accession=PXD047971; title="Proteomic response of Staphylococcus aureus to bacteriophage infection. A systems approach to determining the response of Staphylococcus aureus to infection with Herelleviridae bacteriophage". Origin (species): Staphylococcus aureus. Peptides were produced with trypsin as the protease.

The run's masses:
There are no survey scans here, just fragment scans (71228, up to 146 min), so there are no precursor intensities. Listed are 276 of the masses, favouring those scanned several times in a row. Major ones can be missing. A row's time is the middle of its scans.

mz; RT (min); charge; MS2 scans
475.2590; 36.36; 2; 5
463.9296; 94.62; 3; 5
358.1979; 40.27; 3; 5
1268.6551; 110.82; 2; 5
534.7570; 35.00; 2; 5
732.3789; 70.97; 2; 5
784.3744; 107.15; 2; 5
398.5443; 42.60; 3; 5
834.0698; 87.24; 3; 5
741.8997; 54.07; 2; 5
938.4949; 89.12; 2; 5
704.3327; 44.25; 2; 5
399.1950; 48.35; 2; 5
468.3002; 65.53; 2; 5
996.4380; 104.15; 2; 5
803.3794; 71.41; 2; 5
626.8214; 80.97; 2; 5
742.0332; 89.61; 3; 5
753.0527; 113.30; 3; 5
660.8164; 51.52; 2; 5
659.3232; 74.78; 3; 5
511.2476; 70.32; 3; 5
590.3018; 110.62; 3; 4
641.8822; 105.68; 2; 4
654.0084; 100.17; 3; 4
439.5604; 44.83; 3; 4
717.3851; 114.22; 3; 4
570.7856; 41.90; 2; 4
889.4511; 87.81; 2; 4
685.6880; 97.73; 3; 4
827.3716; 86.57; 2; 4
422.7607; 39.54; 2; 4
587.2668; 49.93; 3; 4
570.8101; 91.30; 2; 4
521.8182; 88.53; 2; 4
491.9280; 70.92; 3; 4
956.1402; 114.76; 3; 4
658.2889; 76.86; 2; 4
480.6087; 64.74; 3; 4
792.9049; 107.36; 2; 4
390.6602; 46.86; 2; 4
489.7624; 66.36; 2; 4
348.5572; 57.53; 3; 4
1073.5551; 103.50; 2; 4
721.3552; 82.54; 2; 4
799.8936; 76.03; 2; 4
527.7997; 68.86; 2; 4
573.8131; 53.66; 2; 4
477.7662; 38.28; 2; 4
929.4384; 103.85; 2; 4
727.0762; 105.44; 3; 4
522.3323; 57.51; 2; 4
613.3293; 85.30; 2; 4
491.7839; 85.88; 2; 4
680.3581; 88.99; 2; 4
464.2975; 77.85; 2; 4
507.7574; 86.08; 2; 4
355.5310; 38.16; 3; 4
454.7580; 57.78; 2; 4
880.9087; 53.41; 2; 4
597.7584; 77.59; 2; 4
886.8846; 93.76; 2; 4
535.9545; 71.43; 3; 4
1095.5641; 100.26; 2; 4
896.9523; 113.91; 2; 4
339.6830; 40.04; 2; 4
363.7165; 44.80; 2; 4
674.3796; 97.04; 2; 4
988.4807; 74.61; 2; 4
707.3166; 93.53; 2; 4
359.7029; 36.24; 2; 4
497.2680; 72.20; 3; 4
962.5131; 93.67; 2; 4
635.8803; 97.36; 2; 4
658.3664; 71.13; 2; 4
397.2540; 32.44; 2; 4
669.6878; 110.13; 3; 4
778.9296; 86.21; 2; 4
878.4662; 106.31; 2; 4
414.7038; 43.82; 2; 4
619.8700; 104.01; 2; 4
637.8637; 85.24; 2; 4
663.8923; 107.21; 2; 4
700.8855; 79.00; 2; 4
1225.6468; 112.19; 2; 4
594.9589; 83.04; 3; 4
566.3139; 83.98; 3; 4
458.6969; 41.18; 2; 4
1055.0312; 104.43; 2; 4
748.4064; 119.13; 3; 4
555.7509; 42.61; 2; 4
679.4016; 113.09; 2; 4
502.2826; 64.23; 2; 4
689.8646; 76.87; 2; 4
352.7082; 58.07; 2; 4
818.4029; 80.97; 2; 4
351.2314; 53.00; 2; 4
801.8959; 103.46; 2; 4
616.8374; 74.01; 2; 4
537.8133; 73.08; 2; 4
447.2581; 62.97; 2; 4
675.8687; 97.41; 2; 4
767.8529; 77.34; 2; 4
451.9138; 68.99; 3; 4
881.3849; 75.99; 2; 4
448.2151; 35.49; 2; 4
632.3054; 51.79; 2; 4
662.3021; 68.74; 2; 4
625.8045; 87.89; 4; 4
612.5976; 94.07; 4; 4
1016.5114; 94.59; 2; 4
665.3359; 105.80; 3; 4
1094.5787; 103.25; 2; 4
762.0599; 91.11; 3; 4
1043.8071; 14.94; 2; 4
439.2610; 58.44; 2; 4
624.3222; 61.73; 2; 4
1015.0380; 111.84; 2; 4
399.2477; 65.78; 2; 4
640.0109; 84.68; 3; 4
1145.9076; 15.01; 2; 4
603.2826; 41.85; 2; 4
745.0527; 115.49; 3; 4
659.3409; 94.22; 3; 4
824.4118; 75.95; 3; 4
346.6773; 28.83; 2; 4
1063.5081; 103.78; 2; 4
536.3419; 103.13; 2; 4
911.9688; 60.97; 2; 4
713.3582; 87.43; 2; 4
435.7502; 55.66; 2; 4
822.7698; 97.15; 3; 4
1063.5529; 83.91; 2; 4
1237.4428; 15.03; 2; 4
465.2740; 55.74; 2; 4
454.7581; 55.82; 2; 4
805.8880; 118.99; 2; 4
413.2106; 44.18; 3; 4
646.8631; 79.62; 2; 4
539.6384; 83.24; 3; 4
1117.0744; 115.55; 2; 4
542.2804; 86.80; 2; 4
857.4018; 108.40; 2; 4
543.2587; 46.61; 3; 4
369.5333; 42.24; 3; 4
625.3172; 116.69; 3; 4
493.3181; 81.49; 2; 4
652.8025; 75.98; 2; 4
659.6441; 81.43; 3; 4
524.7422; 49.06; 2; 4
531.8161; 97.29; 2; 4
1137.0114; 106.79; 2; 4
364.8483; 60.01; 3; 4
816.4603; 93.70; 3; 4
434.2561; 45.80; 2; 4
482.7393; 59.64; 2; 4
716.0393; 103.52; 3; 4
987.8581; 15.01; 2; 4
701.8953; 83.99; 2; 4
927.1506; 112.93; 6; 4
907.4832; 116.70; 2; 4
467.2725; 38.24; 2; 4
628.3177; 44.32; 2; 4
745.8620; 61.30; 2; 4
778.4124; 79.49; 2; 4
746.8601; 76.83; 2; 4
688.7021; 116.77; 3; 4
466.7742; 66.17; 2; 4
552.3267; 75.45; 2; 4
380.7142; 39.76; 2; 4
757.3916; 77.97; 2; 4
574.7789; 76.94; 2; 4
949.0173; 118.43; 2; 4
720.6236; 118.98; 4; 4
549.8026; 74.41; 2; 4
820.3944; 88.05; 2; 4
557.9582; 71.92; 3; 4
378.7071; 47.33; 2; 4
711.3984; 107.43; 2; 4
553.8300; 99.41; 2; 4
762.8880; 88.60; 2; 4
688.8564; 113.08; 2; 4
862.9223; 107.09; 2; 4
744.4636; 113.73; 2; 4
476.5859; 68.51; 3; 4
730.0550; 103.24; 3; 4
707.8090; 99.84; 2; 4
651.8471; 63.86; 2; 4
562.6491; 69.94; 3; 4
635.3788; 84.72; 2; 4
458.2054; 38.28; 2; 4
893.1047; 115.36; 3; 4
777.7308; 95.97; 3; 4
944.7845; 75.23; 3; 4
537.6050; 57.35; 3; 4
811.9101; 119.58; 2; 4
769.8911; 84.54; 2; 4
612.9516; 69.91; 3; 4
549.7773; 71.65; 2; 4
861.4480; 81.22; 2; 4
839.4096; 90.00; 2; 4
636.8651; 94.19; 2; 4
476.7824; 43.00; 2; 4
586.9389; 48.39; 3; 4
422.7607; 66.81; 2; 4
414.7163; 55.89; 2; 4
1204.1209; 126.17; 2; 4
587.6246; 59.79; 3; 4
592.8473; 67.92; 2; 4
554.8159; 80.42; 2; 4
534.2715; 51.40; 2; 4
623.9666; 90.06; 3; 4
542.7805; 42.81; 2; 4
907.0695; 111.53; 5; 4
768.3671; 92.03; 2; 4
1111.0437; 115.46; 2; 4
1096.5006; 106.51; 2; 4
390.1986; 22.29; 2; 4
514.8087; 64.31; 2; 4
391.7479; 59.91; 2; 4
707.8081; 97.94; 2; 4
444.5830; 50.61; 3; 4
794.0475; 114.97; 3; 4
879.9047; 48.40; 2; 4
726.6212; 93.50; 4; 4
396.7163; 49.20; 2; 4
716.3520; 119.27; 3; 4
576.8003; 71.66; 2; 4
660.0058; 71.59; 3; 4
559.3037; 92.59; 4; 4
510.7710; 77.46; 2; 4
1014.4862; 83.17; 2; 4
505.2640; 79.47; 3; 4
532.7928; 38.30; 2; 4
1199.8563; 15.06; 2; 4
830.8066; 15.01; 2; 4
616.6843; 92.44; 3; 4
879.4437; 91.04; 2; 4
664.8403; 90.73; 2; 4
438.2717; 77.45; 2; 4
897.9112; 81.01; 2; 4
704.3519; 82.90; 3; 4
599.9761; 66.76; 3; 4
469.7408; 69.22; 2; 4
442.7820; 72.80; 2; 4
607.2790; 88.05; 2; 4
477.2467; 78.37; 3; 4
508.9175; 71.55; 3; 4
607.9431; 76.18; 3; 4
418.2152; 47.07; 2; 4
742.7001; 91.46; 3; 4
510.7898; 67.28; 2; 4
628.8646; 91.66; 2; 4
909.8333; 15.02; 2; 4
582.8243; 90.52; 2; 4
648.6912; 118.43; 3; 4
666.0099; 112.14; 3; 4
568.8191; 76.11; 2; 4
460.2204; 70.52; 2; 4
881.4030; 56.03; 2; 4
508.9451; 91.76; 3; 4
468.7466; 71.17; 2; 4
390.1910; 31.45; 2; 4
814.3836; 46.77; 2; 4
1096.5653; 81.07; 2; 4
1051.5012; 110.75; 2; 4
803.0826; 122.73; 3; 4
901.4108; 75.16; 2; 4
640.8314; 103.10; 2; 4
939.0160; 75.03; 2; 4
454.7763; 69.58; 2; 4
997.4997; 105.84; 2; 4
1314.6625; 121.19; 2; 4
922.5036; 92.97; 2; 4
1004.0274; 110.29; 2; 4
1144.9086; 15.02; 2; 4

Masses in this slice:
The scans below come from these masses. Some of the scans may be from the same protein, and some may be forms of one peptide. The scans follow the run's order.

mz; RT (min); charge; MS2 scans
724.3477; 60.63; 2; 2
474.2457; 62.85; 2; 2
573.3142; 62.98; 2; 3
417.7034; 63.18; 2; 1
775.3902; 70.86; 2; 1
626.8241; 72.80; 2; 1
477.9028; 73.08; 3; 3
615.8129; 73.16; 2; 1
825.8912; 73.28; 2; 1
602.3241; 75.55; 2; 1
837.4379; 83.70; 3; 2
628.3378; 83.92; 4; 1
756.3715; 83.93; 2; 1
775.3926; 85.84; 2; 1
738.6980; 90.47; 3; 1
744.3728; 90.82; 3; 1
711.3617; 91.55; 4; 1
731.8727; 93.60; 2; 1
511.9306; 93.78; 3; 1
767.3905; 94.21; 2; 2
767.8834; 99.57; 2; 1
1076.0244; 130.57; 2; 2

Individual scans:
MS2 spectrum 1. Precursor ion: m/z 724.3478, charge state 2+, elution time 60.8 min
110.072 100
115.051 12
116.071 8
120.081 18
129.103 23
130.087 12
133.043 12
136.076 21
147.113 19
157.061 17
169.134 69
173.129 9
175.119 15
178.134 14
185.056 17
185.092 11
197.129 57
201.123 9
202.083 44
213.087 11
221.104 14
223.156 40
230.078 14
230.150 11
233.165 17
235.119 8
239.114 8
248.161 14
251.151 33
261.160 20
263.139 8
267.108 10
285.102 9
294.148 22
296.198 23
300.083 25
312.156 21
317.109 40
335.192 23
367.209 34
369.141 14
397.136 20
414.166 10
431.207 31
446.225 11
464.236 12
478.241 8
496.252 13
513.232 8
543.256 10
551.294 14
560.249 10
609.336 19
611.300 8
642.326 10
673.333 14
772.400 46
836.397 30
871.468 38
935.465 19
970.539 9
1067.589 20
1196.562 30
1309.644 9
Leading candidate: SNDPVVYLEHM(ox)K
Estimated confidence: near certain
Source protein: Pyruvate dehydrogenase E1 component subunit beta (pdhB, P0A0A3)
Peak labels: 110.072 is imm. H, 772.400 is y6-CH4SO, 202.083 is b2, 317.109 is b3, 871.468 is y7-CH4SO, 367.209 is y3-CH4SO, 431.207 is y3, 836.397 is y6, 300.083 is b3-NH3, 129.103 is y1-H2O, 296.198 is internal PVV, 294.148 is y2, 312.156 is internal DPV, 136.076 is imm. Y, 1067.589 is y9-CH4SO, 397.136 is b4-NH3, 609.336 is y5-CH4SO, 935.465 is y7, 147.113 is y1, 185.056 is b2-NH3, 673.333 is y5, 496.252 is y4-CH4SO, 130.087 is y1-NH3, 230.150 is y2-CH4SO, 543.256 is internal YLEH, 560.249 is y4, 414.166 is b4, 970.539 is y8-CH4SO, 513.232 is b5

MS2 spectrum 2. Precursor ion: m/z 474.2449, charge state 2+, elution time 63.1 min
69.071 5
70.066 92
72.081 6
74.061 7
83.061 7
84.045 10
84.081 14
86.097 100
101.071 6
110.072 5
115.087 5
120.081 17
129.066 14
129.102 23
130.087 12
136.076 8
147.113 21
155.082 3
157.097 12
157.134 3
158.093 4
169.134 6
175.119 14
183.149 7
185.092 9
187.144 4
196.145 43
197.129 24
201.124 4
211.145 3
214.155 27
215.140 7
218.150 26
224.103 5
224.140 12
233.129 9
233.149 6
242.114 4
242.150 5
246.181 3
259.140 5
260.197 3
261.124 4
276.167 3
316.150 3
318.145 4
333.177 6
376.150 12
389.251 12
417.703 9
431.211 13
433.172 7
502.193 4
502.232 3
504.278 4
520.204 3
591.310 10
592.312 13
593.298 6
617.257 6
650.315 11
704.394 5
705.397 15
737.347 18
Leading candidate: IPSGPYDAK
Estimated confidence: near certain
Source protein: Pyruvate dehydrogenase E1 component subunit beta (pdhB, P0A0A3)
Peak labels: 86.097 is imm. L/I, 70.066 is imm. P, 218.150 is y2, 129.102 is y1-H2O, 147.113 is y1, 737.347 is y7, 84.081 is imm. K-NH3, 130.087 is y1-NH3, 376.150 is internal PYD, 157.097 is internal PS-CO, 650.315 is y6, 185.092 is internal PS, 233.129 is internal PY-CO, 417.703 is y8++, 136.076 is imm. Y, 183.149 is a2, 433.172 is internal GPYD, 593.298 is y5, 333.177 is y3, 617.257 is internal PSGPYD, 224.103 is internal PSG-H2O, 242.114 is internal PSG, 261.124 is internal PY, 201.124 is y2-NH3, 318.145 is internal GPY, 155.082 is internal GP, 502.232 is internal PSGPY, 211.145 is b2, 316.150 is y3-NH3

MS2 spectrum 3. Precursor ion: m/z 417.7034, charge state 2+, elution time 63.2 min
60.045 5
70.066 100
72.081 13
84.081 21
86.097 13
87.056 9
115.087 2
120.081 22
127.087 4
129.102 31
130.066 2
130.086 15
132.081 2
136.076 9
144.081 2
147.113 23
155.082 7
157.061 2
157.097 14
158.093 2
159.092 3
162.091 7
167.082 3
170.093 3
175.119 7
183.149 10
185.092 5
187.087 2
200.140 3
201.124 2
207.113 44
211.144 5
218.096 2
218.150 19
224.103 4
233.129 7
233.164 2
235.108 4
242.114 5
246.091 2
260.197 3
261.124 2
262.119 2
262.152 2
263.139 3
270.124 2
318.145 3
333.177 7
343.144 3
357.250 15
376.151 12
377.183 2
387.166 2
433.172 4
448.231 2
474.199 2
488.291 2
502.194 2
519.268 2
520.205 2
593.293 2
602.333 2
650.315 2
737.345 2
Compared with scan 2, the neutral mass is about 113.08 Da lighter. The peaks in common include that scan's y1, y2, y3, y5, y6 and y7.
Leading candidate: PSGPYDAK
Estimated confidence: near certain
Source protein: Pyruvate dehydrogenase E1 component subunit beta (pdhB, P0A0A3)
Peak labels: 70.066 is imm. P, 129.102 is y1-H2O, 147.113 is y1, 84.081 is imm. K-NH3, 218.150 is y2, 130.086 is y1-NH3, 157.097 is a2, 376.151 is internal PYD, 136.076 is imm. Y, 155.082 is internal GP, 333.177 is y3, 233.129 is internal PY-CO, 185.092 is b2, 60.045 is imm. S, 242.114 is b3, 433.172 is internal GPYD, 127.087 is internal GP-CO, 224.103 is b3-H2O, 200.140 is y2-H2O, 167.082 is b2-H2O, 318.145 is internal GPY, 593.293 is y5, 650.315 is y6, 201.124 is y2-NH3, 737.345 is y7, 261.124 is internal PY

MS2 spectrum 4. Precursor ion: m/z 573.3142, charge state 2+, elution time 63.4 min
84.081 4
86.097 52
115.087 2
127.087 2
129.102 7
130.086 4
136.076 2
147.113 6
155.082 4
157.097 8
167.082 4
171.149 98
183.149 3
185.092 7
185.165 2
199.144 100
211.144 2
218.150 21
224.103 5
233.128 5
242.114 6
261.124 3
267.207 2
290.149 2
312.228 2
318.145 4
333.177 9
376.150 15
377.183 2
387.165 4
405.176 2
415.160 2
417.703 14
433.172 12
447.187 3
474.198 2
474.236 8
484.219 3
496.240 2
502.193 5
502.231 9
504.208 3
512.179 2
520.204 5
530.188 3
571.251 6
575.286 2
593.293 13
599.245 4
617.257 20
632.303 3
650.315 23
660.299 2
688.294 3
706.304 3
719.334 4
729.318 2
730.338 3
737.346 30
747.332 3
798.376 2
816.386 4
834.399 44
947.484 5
Relative to scan 2, the neutral mass is about 198.14 Da heavier. Shared peaks include that scan's y1, y2, y3, y5, y6, y7 and y8++.
Leading candidate: VVIPSGPYDAK
Estimated confidence: near certain
Source protein: Pyruvate dehydrogenase E1 component subunit beta (pdhB, P0A0A3)
Peak labels: 199.144 is b2, 171.149 is a2, 86.097 is imm. L/I, 834.399 is y8, 737.346 is y7, 650.315 is y6, 218.150 is y2, 617.257 is internal PSGPYD, 376.150 is internal PYD, 417.703 is y8++, 593.293 is y5, 433.172 is internal GPYD, 333.177 is y3, 502.231 is internal PSGPY, 157.097 is internal PS-CO, 129.102 is y1-H2O, 185.092 is internal PS, 147.113 is y1, 242.114 is internal PSG, 224.103 is internal PSG-H2O, 233.128 is internal PY-CO, 947.484 is y9, 155.082 is internal GP, 84.081 is imm. K-NH3, 318.145 is internal GPY, 130.086 is y1-NH3, 167.082 is internal PS-H2O, 816.386 is y8-H2O, 719.334 is y7-H2O, 447.187 is internal PYDA, 632.303 is y6-H2O, 183.149 is internal IP-CO, 261.124 is internal PY, 496.240 is y4, 211.144 is internal IP, 127.087 is internal GP-CO, 312.228 is b3, 136.076 is imm. Y, 405.176 is internal SGPY, 575.286 is y5-H2O

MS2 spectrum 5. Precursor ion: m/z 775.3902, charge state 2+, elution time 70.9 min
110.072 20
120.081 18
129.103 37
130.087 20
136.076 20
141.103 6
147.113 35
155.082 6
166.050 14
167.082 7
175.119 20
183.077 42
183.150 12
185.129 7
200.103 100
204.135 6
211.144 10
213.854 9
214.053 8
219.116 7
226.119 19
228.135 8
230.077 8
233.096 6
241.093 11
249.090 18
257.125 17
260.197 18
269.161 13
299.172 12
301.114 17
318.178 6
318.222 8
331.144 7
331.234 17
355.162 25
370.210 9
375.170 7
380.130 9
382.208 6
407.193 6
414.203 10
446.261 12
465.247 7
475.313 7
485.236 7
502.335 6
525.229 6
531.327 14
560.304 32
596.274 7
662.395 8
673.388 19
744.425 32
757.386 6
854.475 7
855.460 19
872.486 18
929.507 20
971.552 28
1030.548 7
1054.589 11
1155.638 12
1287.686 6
Leading candidate: AQMTM(ox)VQAINDALK
Estimated confidence: near certain
Source protein: Pyruvate dehydrogenase E1 component subunit beta (pdhB, P0A0A3)
Peak labels: 200.103 is b2, 183.077 is b2-NH3, 129.103 is y1-H2O, 147.113 is y1, 560.304 is y5, 744.425 is y7, 971.552 is y9, 130.087 is y1-NH3, 855.460 is y8-NH3, 673.388 is y6, 872.486 is y8, 260.197 is y2, 249.090 is internal TM(ox), 301.114 is internal NDA, 331.234 is y3, 1155.638 is y11-CH4SO, 299.172 is internal VQA, 446.261 is y4, 1054.589 is y10-CH4SO, 380.130 is internal MTM(ox), 230.077 is internal ND, 228.135 is internal VQ, 854.475 is y8-H2O, 375.170 is internal M(ox)VQ, 185.129 is internal AI, 331.144 is b3, 233.096 is internal MT

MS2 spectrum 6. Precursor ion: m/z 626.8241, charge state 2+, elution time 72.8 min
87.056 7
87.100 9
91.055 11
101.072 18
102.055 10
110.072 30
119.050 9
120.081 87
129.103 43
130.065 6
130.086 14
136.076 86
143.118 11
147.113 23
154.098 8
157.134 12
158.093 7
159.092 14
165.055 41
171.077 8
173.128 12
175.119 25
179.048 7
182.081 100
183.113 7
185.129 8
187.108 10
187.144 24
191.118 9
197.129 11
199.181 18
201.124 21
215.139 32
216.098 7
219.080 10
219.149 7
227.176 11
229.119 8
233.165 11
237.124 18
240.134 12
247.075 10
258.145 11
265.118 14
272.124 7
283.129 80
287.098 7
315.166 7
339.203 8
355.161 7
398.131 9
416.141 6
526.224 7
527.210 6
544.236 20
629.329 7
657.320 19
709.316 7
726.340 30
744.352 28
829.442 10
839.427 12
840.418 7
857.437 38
Leading candidate: KEGNDISIITY
Estimated confidence: near certain
Source protein: Pyruvate dehydrogenase E1 component subunit beta (pdhB, P0A0A3)
Peak labels: 182.081 is y1, 136.076 is imm. Y, 283.129 is y2, 857.437 is b8, 215.139 is internal IT, 726.340 is b7-H2O, 744.352 is b7, 187.144 is internal IT-CO, 201.124 is internal IS, 544.236 is b5, 657.320 is b6, 199.181 is internal II-CO, 265.118 is y2-H2O, 240.134 is b2-H2O, 173.128 is internal IS-CO, 839.427 is b8-H2O, 258.145 is b2, 227.176 is internal II, 197.129 is internal IT-H2O, 102.055 is imm. E, 829.442 is a8, 229.119 is internal DI, 87.056 is imm. N, 629.329 is a6, 315.166 is b3, 287.098 is internal GND, 840.418 is b8-NH3, 183.113 is internal IS-H2O, 526.224 is b5-H2O, 416.141 is internal EGND, 527.210 is b5-NH3

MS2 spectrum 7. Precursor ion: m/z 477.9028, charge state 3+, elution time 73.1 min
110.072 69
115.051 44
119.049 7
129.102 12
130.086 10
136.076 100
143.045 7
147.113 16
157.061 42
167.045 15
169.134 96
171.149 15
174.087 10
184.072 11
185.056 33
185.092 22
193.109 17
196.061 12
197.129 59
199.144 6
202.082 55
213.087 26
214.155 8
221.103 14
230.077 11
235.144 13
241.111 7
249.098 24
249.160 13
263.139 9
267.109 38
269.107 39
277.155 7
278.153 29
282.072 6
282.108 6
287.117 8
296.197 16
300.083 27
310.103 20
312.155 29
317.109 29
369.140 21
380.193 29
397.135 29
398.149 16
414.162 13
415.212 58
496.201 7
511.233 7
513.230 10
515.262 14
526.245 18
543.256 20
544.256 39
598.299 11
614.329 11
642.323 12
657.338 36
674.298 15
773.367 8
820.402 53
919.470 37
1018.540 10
Relative to scan 1, the neutral mass is about 15.99 Da lighter. Recurring here: that scan's b2, b3, b4, b5 and y1. Moved by the same mass: that scan's y2 to 278.153, y3 to 415.212, y4 to 544.256, y5 to 657.338, y6 to 820.402.
Leading candidate: SNDPVVYLEHMK
Estimated confidence: near certain
Source protein: Pyruvate dehydrogenase E1 component subunit beta (pdhB, P0A0A3)
Peak labels: 136.076 is imm. Y, 169.134 is internal PV-CO, 110.072 is imm. H, 197.129 is internal PV, 415.212 is y3, 202.082 is b2, 820.402 is y6, 269.107 is internal HM, 544.256 is y4, 267.109 is internal EH, 919.470 is y7, 657.338 is y5, 185.056 is b2-NH3, 317.109 is b3, 380.193 is internal LEH, 278.153 is y2, 312.155 is internal DPV, 397.135 is b4-NH3, 300.083 is b3-NH3, 213.087 is internal DP, 249.098 is internal EH-H2O, 185.092 is internal DP-CO, 543.256 is internal YLEH, 526.245 is y4-H2O, 398.149 is internal EHM, 147.113 is y1, 296.197 is internal PVV, 171.149 is internal VV-CO, 414.162 is b4, 235.144 is internal VY-CO, 249.160 is internal YL-CO, 129.102 is y1-H2O, 184.072 is b2-H2O, 230.077 is internal ND, 130.086 is y1-NH3, 174.087 is a2, 1018.540 is y8, 513.230 is b5, 263.139 is internal VY, 277.155 is internal YL, 241.111 is internal HM-CO, 511.233 is internal LEHM, 496.201 is b5-NH3, 199.144 is internal VV

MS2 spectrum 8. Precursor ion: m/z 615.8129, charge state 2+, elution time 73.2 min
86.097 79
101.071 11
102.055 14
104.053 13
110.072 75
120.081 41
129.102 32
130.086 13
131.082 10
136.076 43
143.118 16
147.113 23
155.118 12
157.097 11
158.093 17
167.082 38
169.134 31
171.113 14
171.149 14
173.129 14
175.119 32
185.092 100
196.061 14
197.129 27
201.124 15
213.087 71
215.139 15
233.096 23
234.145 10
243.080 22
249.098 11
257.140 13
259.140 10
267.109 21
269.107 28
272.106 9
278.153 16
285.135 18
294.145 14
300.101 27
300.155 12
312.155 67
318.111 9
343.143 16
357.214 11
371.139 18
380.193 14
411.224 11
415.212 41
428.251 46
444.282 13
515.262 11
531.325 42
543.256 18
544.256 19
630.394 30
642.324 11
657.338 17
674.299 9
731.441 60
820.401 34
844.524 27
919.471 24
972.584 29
Relative to scan 7, this peptide measures about 201.08 Da lighter. Shared peaks include scan 7's y1, y2, y3, y4, y5, y6 and y7. Moved by the same mass: that scan's b4 to 213.087 (b2 here), b5 to 312.155 (b3 here).
Leading candidate: DPVVYLEHMK
Estimated confidence: near certain
Source protein: Pyruvate dehydrogenase E1 component subunit beta (pdhB, P0A0A3)
Peak labels: 185.092 is a2, 86.097 is imm. L/I, 110.072 is imm. H, 213.087 is b2, 312.155 is b3, 136.076 is imm. Y, 415.212 is y3, 820.401 is y6, 129.102 is y1-H2O, 169.134 is internal PV-CO, 269.107 is internal HM, 197.129 is internal PV, 919.471 is y7, 147.113 is y1, 267.109 is internal EH, 544.256 is y4, 543.256 is internal YLEH, 657.338 is y5, 278.153 is y2, 102.055 is imm. E, 294.145 is b3-H2O, 380.193 is internal LEH, 104.053 is imm. M, 130.086 is y1-NH3, 249.098 is internal EH-H2O, 411.224 is b4

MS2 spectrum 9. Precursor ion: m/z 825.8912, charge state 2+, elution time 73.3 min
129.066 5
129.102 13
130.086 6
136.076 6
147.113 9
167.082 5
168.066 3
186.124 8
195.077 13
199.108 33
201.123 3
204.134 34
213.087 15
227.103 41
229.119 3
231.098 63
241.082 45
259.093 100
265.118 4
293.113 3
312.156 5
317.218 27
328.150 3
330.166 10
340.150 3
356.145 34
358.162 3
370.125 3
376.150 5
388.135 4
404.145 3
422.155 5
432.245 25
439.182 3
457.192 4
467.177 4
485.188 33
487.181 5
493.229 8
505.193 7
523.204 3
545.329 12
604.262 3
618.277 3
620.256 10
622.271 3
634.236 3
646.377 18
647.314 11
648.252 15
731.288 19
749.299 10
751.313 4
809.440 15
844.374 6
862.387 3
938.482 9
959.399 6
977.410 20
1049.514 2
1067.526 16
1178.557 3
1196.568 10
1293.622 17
Leading candidate: EEVPEEEYTIDIGK
Estimated confidence: near certain
Source protein: Pyruvate dehydrogenase E1 component subunit beta (pdhB, P0A0A3)
Peak labels: 259.093 is b2, 231.098 is a2, 241.082 is b2-H2O, 227.103 is internal PE, 204.134 is y2, 356.145 is internal PEE, 199.108 is internal PE-CO, 485.188 is internal PEEE, 317.218 is y3, 432.245 is y4, 646.377 is y6, 1293.622 is y11, 1067.526 is y9, 809.440 is y7, 648.252 is internal PEEEY, 129.102 is y1-H2O, 545.329 is y5, 647.314 is y11++, 749.299 is internal PEEEYT, 330.166 is a3, 1196.568 is y10, 938.482 is y8, 147.113 is y1, 493.229 is internal YTID, 186.124 is y2-H2O, 136.076 is imm. Y, 130.086 is y1-NH3, 422.155 is internal EEY, 388.135 is internal EEE, 265.118 is internal YT, 358.162 is b3, 229.119 is internal EV, 523.204 is internal EEYT, 340.150 is b3-H2O, 201.123 is internal EV-CO, 293.113 is internal EY, 370.125 is internal EEE-H2O, 1178.557 is y10-H2O, 404.145 is internal EEY-H2O, 1049.514 is y9-H2O

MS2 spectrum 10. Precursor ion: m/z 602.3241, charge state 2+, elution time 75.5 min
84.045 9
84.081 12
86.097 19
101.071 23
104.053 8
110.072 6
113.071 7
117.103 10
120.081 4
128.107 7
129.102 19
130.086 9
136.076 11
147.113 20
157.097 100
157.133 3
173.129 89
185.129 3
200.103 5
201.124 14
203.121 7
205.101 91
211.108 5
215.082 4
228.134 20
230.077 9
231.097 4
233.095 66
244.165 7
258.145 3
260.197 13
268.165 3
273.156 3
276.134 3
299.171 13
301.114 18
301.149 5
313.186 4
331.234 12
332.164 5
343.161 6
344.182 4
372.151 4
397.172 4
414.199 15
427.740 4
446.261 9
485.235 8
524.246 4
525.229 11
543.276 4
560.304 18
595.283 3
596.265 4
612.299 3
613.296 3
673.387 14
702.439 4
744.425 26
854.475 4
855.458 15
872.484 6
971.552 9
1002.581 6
Relative to scan 5, this peptide measures about 346.13 Da lighter. The peaks in common include that scan's y2, y3, y4, y5, y6, y7, y8 and y9.
Leading candidate: TMVQAINDALK
Estimated confidence: near certain
Source protein: Pyruvate dehydrogenase E1 component subunit beta (pdhB, P0A0A3)
Peak labels: 205.101 is a2, 233.095 is b2, 744.425 is y7, 101.071 is imm. Q, 228.134 is internal VQ, 147.113 is y1, 129.102 is y1-H2O, 86.097 is imm. L/I, 560.304 is y5, 301.114 is internal NDA, 414.199 is internal AIND, 855.458 is y8-NH3, 673.387 is y6, 299.171 is internal VQA, 260.197 is y2, 84.081 is imm. K-NH3, 331.234 is y3, 446.261 is y4, 130.086 is y1-NH3, 84.045 is imm. Q-NH3, 971.552 is y9, 230.077 is internal ND, 104.053 is imm. M, 872.484 is y8, 343.161 is internal IND, 200.103 is internal QA, 332.164 is b3, 427.740 is y8-H2O++, 854.475 is y8-H2O, 313.186 is internal QAI, 215.082 is b2-H2O, 543.276 is y5-NH3, 157.133 is internal AI-CO, 185.129 is internal AI

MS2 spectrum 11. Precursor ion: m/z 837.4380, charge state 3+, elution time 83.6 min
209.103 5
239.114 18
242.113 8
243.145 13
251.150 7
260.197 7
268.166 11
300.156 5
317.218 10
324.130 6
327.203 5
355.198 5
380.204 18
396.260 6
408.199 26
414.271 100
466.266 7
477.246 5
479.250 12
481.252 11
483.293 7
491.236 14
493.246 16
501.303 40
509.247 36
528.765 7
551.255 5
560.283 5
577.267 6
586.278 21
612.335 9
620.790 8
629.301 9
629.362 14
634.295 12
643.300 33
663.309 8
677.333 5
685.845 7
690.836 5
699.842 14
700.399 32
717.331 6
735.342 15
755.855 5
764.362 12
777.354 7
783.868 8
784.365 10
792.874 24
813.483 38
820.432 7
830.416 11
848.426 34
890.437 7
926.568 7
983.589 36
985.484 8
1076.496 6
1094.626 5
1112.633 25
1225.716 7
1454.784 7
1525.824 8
Leading candidate: GGGVHTPELHADNLEGILAQSPGLK
Estimated confidence: near certain
Source protein: Pyruvate dehydrogenase E1 component subunit beta (pdhB, P0A0A3)
Peak labels: 414.271 is y4, 501.303 is y5, 813.483 is y8, 509.247 is b6, 983.589 is y10, 848.426 is b9, 643.300 is b13++, 700.399 is y7, 408.199 is b5, 1112.633 is y11, 792.874 is b16++, 586.278 is b12++, 239.114 is internal HT, 380.204 is a5, 493.246 is b10++, 735.342 is b8, 699.842 is b14++, 629.362 is y6, 491.236 is b6-H2O, 764.362 is b15++, 634.295 is b13-H2O++, 481.252 is a6, 268.166 is internal PGL, 830.416 is b9-H2O, 784.365 is b16-NH3++, 317.218 is y3, 612.335 is y6-NH3, 783.868 is b16-H2O++, 663.309 is internal PELHAD, 985.484 is b10, 1525.824 is y15, 242.113 is internal SPG, 926.568 is y9, 260.197 is y2, 483.293 is y5-H2O, 528.765 is b11++, 820.432 is a9, 1225.716 is y12, 1454.784 is y14, 251.150 is internal LH, 717.331 is b8-H2O, 324.130 is internal HAD, 577.267 is b12-H2O++, 396.260 is y4-H2O, 477.246 is internal PELH, 209.103 is internal HA, 690.836 is b14-H2O++, 755.855 is b15-NH3++, 300.156 is internal LEG, 1094.626 is y11-H2O, 355.198 is internal SPGL

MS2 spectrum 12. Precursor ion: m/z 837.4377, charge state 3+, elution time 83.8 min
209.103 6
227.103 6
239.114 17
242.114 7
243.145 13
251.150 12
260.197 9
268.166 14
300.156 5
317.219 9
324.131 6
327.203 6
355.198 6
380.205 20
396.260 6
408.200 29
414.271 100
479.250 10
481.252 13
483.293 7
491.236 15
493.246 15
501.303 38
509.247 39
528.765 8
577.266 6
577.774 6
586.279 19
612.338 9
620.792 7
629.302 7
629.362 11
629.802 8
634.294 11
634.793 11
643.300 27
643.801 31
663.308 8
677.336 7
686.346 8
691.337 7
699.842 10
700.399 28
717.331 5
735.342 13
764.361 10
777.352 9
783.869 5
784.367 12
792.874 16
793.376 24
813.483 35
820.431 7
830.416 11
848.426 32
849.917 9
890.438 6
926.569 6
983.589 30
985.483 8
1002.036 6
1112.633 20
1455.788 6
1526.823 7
Same precursor as scan 11 and at about the same time. Shared peaks include that scan's y4, y5, y6, y7, y8, y9, y10 and y11.
Leading candidate: GGGVHTPELHADNLEGILAQSPGLK
Estimated confidence: near certain
Source protein: Pyruvate dehydrogenase E1 component subunit beta (pdhB, P0A0A3)
Peak labels: 414.271 is y4, 509.247 is b6, 501.303 is y5, 813.483 is y8, 848.426 is b9, 643.801 is b13++ isotope, 983.589 is y10, 408.200 is b5, 700.399 is y7, 643.300 is b13++, 793.376 is b16++ isotope, 1112.633 is y11, 380.205 is a5, 586.279 is b12++, 239.114 is internal HT, 792.874 is b16++, 493.246 is b10++, 491.236 is b6-H2O, 268.166 is internal PGL, 481.252 is a6, 735.342 is b8, 784.367 is b16-NH3++, 251.150 is internal LH, 830.416 is b9-H2O, 634.793 is b13-H2O++ isotope, 634.294 is b13-H2O++, 629.362 is y6, 699.842 is b14++, 764.361 is b15++, 260.197 is y2, 317.219 is y3, 612.338 is y6-NH3, 528.765 is b11++, 985.483 is b10, 663.308 is internal PELHAD, 242.114 is internal SPG, 483.293 is y5-H2O, 820.431 is a9, 396.260 is y4-H2O, 227.103 is internal PE, 926.569 is y9, 324.131 is internal HAD, 209.103 is internal HA, 355.198 is internal SPGL, 783.869 is b16-H2O++, 717.331 is b8-H2O, 300.156 is internal LEG

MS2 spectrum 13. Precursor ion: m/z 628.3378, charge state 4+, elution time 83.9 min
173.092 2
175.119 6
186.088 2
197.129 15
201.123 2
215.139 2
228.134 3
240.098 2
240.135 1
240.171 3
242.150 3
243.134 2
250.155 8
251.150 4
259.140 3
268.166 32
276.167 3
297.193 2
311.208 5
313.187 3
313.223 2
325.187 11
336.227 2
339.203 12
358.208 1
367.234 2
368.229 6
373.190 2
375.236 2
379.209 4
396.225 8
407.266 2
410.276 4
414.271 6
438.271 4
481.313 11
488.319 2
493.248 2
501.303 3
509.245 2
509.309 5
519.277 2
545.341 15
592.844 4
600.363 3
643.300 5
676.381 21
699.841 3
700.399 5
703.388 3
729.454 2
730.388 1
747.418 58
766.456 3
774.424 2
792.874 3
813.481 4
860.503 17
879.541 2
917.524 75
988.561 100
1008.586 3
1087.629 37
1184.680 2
Same neutral mass as scan 11, at another charge and at about the same time. The peaks in common include scan 11's b10++, b13++, b14++, b16++, y4, y5, y7 and y8.
Leading candidate: GGGVHTPELHADNLEGILAQSPGLK
Estimated confidence: very likely
Source protein: Pyruvate dehydrogenase E1 component subunit beta (pdhB, P0A0A3)
Peak labels: 414.271 is y4, 643.300 is b13++, 700.399 is y7, 813.481 is y8, 242.150 is y5-H2O++, 792.874 is b16++, 501.303 is y5, 699.841 is b14++, 509.245 is b6, 493.248 is b10++

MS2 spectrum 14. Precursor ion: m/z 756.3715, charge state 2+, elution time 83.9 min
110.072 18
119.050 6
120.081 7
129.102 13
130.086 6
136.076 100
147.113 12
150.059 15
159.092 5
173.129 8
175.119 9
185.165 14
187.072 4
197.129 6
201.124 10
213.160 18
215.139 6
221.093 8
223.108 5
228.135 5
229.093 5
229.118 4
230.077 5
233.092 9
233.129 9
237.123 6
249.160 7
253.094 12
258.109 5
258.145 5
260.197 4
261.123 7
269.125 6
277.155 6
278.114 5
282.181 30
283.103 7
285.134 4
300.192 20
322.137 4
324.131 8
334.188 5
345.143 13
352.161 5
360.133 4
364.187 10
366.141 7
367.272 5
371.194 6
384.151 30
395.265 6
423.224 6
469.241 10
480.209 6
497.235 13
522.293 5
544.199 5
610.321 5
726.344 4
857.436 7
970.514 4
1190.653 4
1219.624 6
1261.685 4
Leading candidate: KEGNDISIITYGAM
Estimated confidence: likely
Source protein: Pyruvate dehydrogenase E1 component subunit beta (pdhB, P0A0A3), if the peptide is right
Peak labels: 136.076 is imm. Y, 150.059 is y1, 221.093 is y2, 857.436 is b8, 258.145 is b2, 278.114 is y3, 322.137 is internal TYG, 726.344 is b7-H2O, 970.514 is b9

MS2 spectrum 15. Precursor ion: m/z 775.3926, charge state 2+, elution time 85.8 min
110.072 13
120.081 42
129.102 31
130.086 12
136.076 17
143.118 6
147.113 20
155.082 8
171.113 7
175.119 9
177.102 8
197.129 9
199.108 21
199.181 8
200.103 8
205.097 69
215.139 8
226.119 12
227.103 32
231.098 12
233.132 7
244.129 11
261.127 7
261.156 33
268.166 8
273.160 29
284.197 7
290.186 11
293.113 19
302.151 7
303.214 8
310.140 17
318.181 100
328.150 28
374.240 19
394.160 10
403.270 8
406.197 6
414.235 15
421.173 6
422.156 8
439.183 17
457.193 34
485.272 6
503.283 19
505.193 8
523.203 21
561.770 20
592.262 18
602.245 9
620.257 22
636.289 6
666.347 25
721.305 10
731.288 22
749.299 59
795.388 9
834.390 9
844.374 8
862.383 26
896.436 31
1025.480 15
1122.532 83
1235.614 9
Leading candidate: AQMTM(ox)VQAINDALK
Estimated confidence: long shot
Alternatives: AQM(ox)TMVQAINDALK - long shot
Source protein: Pyruvate dehydrogenase E1 component subunit beta (pdhB, P0A0A3), if the peptide is right
Peak labels, taking the likeliest candidate: 129.102 is y1-H2O, 147.113 is y1, 130.086 is y1-NH3, 200.103 is b2

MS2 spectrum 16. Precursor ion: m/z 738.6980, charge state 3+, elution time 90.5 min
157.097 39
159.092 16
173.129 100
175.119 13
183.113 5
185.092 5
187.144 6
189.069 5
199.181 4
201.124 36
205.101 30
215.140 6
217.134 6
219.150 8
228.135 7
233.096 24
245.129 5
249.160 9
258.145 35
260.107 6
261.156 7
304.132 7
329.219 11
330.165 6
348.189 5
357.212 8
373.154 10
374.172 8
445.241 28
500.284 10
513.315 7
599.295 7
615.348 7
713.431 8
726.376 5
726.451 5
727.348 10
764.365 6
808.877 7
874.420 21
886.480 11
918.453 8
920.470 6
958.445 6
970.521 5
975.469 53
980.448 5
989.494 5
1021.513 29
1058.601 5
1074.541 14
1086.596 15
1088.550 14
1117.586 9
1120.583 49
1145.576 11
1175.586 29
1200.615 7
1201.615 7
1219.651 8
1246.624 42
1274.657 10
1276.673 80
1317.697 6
Leading candidate: unknown

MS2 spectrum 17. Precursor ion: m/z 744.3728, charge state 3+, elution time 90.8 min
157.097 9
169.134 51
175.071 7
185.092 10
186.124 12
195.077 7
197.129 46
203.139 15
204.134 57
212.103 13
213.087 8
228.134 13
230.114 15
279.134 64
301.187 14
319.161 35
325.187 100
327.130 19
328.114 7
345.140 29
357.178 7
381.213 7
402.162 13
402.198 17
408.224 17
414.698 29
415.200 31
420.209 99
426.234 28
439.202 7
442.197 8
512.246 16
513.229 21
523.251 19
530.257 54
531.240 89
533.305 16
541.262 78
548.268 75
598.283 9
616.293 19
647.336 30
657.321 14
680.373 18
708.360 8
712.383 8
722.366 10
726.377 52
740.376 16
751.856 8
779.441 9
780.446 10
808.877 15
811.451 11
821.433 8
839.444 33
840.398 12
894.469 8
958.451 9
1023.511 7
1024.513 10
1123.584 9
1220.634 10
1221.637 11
Leading candidate: SPFGGGVHTPELHADNLEGILA
Estimated confidence: likely
Source protein: Pyruvate dehydrogenase E1 component subunit beta (pdhB, P0A0A3), if the peptide is right
Peak labels: 203.139 is y2, 808.877 is b16++, 840.398 is b9, 185.092 is b2, 157.097 is a2, 958.451 is b19++, 712.383 is y7-NH3, 751.856 is b15++

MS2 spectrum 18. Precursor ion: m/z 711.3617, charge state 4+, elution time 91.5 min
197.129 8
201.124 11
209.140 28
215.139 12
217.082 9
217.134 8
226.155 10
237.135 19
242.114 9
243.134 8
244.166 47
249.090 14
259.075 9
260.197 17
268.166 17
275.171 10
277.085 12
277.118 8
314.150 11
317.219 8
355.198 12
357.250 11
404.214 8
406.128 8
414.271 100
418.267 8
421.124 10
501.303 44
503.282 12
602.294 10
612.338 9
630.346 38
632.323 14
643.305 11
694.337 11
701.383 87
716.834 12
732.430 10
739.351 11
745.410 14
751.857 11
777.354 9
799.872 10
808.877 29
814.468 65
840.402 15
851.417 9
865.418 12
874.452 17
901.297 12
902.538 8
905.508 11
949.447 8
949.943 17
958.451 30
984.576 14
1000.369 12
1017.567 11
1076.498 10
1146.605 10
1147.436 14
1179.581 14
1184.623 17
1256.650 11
Compared with scan 11, this peptide measures about 332.13 Da heavier. The peaks in common include that scan's y2, y3, y4 and y5.
Leading candidate: SPFGGGVHTPELHADNLEGILAQ(deam)SPGLK
Estimated confidence: near certain
Source protein: Pyruvate dehydrogenase E1 component subunit beta (pdhB, P0A0A3)
Peak labels: 414.271 is y4, 701.383 is y7, 814.468 is y8, 501.303 is y5, 630.346 is y6, 958.451 is b19++, 808.877 is b16++, 209.140 is internal VH-CO, 237.135 is internal VH, 949.943 is b19-NH3++, 260.197 is y2, 268.166 is internal PGL, 840.402 is b9, 984.576 is y10, 1179.581 is b12, 355.198 is internal SPGL, 215.139 is internal EL-CO, 865.418 is b17++, 314.150 is b3-H2O, 739.351 is b8, 694.337 is b14++, 751.857 is b15++, 602.294 is b7, 799.872 is b16-H2O++, 242.114 is internal SPG, 612.338 is y6-H2O, 217.082 is internal Q(deam)S, 243.134 is internal EL, 949.447 is b19-H2O++, 317.219 is y3

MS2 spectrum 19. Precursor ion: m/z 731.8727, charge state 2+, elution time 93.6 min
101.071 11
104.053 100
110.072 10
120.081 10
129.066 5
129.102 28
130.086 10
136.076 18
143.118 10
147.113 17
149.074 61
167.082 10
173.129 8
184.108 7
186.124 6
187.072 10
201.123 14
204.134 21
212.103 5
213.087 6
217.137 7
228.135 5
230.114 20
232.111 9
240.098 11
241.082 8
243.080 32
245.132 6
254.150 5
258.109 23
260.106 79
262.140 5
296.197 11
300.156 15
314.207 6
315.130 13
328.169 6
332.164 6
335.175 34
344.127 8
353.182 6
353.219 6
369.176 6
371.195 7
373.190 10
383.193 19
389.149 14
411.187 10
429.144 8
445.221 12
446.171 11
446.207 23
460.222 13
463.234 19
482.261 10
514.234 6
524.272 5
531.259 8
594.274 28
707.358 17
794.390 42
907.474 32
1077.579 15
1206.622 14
Leading candidate: QMTMVQAINDALK
Estimated confidence: long shot
Source protein: Pyruvate dehydrogenase E1 component subunit beta (pdhB, P0A0A3), if the peptide is right
Peak labels: 104.053 is imm. M, 260.106 is b2, 243.080 is b2-NH3, 129.102 is y1-H2O, 147.113 is y1, 300.156 is internal DAL, 460.222 is internal TMVQ, 101.071 is a1, 130.086 is y1-NH3, 232.111 is a2, 344.127 is b3-NH3, 314.207 is y3-NH3, 332.164 is internal TMV

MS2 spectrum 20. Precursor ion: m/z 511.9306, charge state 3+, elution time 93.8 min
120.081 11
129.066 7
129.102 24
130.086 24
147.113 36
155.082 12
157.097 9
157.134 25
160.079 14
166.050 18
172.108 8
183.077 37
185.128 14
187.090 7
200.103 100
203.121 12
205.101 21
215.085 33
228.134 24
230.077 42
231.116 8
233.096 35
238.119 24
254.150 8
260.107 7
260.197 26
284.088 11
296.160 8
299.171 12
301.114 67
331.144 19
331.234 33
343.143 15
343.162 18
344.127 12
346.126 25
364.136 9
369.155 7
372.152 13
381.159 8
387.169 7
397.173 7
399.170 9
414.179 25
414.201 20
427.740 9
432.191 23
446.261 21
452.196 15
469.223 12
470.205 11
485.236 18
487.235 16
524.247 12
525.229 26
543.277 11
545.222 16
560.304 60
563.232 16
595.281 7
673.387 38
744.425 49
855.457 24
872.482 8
Against scan 5, the neutral mass is about 16.00 Da lighter. Recurring here: scan 5's y1, y2, y3, y4, y5, y6, y7 and y8.
Leading candidate: AQMTMVQAINDALK
Estimated confidence: near certain
Source protein: Pyruvate dehydrogenase E1 component subunit beta (pdhB, P0A0A3)
Peak labels: 200.103 is b2, 301.114 is internal NDA, 560.304 is y5, 744.425 is y7, 230.077 is internal ND, 673.387 is y6, 183.077 is b2-NH3, 147.113 is y1, 233.096 is internal MT, 331.234 is y3, 215.085 is internal MT-H2O, 260.197 is y2, 157.134 is internal AI-CO, 414.179 is b4-H2O, 346.126 is internal MTM-H2O, 130.086 is y1-NH3, 129.102 is y1-H2O, 855.457 is y8-NH3, 228.134 is internal VQ, 432.191 is b4, 205.101 is internal MT-CO, 446.261 is y4, 414.201 is internal AIND, 331.144 is b3, 343.162 is internal IND, 545.222 is b5-H2O, 563.232 is b5, 185.128 is internal AI, 299.171 is internal VQA, 203.121 is internal MV-CO, 543.277 is y5-NH3, 427.740 is y8-H2O++, 364.136 is internal MTM, 172.108 is a2, 231.116 is internal MV, 872.482 is y8, 260.107 is internal QM

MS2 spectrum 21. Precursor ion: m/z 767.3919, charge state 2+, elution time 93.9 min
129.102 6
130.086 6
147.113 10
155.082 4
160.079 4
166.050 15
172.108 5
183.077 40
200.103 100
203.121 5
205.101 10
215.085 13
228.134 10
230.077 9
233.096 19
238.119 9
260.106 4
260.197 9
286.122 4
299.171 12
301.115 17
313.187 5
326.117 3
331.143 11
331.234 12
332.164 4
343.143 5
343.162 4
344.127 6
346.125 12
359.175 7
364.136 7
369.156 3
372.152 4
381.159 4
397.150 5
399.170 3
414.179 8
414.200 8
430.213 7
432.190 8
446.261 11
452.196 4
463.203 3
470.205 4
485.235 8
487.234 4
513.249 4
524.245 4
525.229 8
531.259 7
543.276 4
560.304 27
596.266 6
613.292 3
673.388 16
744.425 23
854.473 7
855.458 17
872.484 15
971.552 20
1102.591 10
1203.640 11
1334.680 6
Same neutral mass as scan 20, in a different charge state and at about the same time. Shared peaks include that scan's y1, y2, y3, y4, y5, y6, y7 and y8.
Leading candidate: AQMTMVQAINDALK
Estimated confidence: near certain
Source protein: Pyruvate dehydrogenase E1 component subunit beta (pdhB, P0A0A3)
Peak labels: 200.103 is b2, 183.077 is b2-NH3, 560.304 is y5, 744.425 is y7, 971.552 is y9, 233.096 is internal MT, 301.115 is internal NDA, 855.458 is y8-NH3, 673.388 is y6, 872.484 is y8, 215.085 is internal MT-H2O, 331.234 is y3, 346.125 is internal MTM-H2O, 299.171 is internal VQA, 331.143 is b3, 446.261 is y4, 1203.640 is y11, 147.113 is y1, 228.134 is internal VQ, 1102.591 is y10, 205.101 is internal MT-CO, 230.077 is internal ND, 260.197 is y2, 414.200 is internal AIND, 414.179 is b4-H2O, 432.190 is b4, 430.213 is internal MVQA, 854.473 is y8-H2O, 359.175 is internal MVQ, 364.136 is internal MTM, 1334.680 is y12, 130.086 is y1-NH3, 129.102 is y1-H2O, 172.108 is a2, 313.187 is internal QAI, 343.162 is internal IND, 332.164 is internal TMV, 260.106 is internal QM, 543.276 is y5-NH3, 463.203 is internal MTMV

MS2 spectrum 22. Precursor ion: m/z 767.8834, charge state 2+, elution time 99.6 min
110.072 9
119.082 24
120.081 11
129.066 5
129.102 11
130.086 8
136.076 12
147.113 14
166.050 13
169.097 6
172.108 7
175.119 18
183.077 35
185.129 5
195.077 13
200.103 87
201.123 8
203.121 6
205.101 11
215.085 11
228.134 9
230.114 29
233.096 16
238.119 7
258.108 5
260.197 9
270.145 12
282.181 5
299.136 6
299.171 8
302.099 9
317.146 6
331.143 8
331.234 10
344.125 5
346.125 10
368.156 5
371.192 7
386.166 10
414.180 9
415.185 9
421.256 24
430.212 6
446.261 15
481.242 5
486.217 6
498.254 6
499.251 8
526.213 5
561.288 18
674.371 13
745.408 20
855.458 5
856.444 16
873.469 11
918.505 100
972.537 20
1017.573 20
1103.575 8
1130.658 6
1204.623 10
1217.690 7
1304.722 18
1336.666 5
Against scan 20, this peptide measures about 0.98 Da heavier. Shared peaks include that scan's b2, b3, y1, y2, y3 and y4. Shifted by that mass: that scan's y5 to 561.288, y6 to 674.371, y7 to 745.408, y8 to 873.469.
Leading candidate: AQMTMVQAIN(deam)DALK
Estimated confidence: near certain
Source protein: Pyruvate dehydrogenase E1 component subunit beta (pdhB, P0A0A3)
Peak labels: 200.103 is b2, 183.077 is b2-NH3, 745.408 is y7, 972.537 is y9, 561.288 is y5, 856.444 is y8-NH3, 446.261 is y4, 147.113 is y1, 674.371 is y6, 873.469 is y8, 129.102 is y1-H2O, 1204.623 is y11, 331.234 is y3, 415.185 is internal AIN(deam)D, 414.180 is b4-H2O, 260.197 is y2, 302.099 is internal N(deam)DA, 1103.575 is y10, 331.143 is b3, 299.171 is internal VQA, 130.086 is y1-NH3, 172.108 is a2, 430.212 is internal MVQA, 855.458 is y8-H2O

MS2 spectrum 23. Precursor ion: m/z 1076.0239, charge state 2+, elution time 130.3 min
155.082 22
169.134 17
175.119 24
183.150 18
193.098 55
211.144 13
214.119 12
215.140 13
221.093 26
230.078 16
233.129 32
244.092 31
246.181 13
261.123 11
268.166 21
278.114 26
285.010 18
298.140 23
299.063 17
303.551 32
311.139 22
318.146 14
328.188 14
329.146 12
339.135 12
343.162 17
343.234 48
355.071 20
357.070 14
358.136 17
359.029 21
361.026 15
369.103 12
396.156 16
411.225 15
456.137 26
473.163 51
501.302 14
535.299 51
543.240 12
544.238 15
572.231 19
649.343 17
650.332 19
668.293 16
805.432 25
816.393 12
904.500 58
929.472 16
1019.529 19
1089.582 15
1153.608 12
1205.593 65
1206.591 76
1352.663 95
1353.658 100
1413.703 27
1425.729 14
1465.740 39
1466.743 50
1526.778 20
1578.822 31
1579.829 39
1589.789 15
Leading candidate: NDQDVLIFGEDVGVNGGVFR picked at isotope +1
Estimated confidence: toss-up
Source protein: Pyruvate dehydrogenase E1 component subunit beta (pdhB, P0A0A3), if the peptide is right
Peak labels: 1353.658 is y13 isotope, 1352.663 is y13, 1206.591 is y12 isotope, 1205.593 is y12, 904.500 is y9, 473.163 is b4, 535.299 is y5, 1466.743 is y14 isotope, 1465.740 is y14, 1579.829 is y15 isotope, 1578.822 is y15, 456.137 is b4-NH3, 805.432 is y8, 175.119 is y1, 572.231 is b5, 1019.529 is y10, 358.136 is b3, 343.162 is internal QDV, 649.343 is y6, 230.078 is b2, 668.293 is b6-NH3, 544.238 is a5, 328.188 is internal DVL, 214.119 is internal GGV

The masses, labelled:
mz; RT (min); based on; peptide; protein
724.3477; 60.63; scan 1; SNDPVVYLEHM(ox)K; pdhB
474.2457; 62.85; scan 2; IPSGPYDAK; pdhB
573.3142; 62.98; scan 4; VVIPSGPYDAK; pdhB
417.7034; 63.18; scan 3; PSGPYDAK; pdhB
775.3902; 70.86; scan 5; AQMTM(ox)VQAINDALK; pdhB
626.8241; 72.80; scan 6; KEGNDISIITY; pdhB
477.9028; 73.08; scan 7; SNDPVVYLEHMK; pdhB
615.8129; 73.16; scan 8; DPVVYLEHMK; pdhB
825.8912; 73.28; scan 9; EEVPEEEYTIDIGK; pdhB
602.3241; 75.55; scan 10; TMVQAINDALK; pdhB
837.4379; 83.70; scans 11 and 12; GGGVHTPELHADNLEGILAQSPGLK; pdhB
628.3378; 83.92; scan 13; GGGVHTPELHADNLEGILAQSPGLK; pdhB
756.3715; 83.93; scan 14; KEGNDISIITYGAM (uncertain); pdhB, if the peptide is right
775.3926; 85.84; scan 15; AQMTM(ox)VQAINDALK (only a guess); pdhB, if the peptide is right
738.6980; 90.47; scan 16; unknown; -
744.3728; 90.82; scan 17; SPFGGGVHTPELHADNLEGILA (uncertain); pdhB, if the peptide is right
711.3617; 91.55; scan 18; SPFGGGVHTPELHADNLEGILAQ(deam)SPGLK; pdhB
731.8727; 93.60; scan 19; QMTMVQAINDALK (only a guess); pdhB, if the peptide is right
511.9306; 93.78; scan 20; AQMTMVQAINDALK; pdhB
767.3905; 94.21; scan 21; AQMTMVQAINDALK; pdhB
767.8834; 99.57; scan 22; AQMTMVQAIN(deam)DALK; pdhB
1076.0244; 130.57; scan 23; NDQDVLIFGEDVGVNGGVFR picked at isotope +1 (only a guess); pdhB, if the peptide is right

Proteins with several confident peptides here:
- Scans 1, 2, 3, 4, 5, 6, 7, 8, 9, 10, 11, 12, 13, 18, 20, 21 and 22: 11 peptides of Pyruvate dehydrogenase E1 component subunit beta (pdhB, P0A0A3). These scans cover residues 2-15, 117-155, 164-175, 182-195 and 200-210 of its 325 residues. Scans 14, 15, 17, 19 and 23 may belong here too.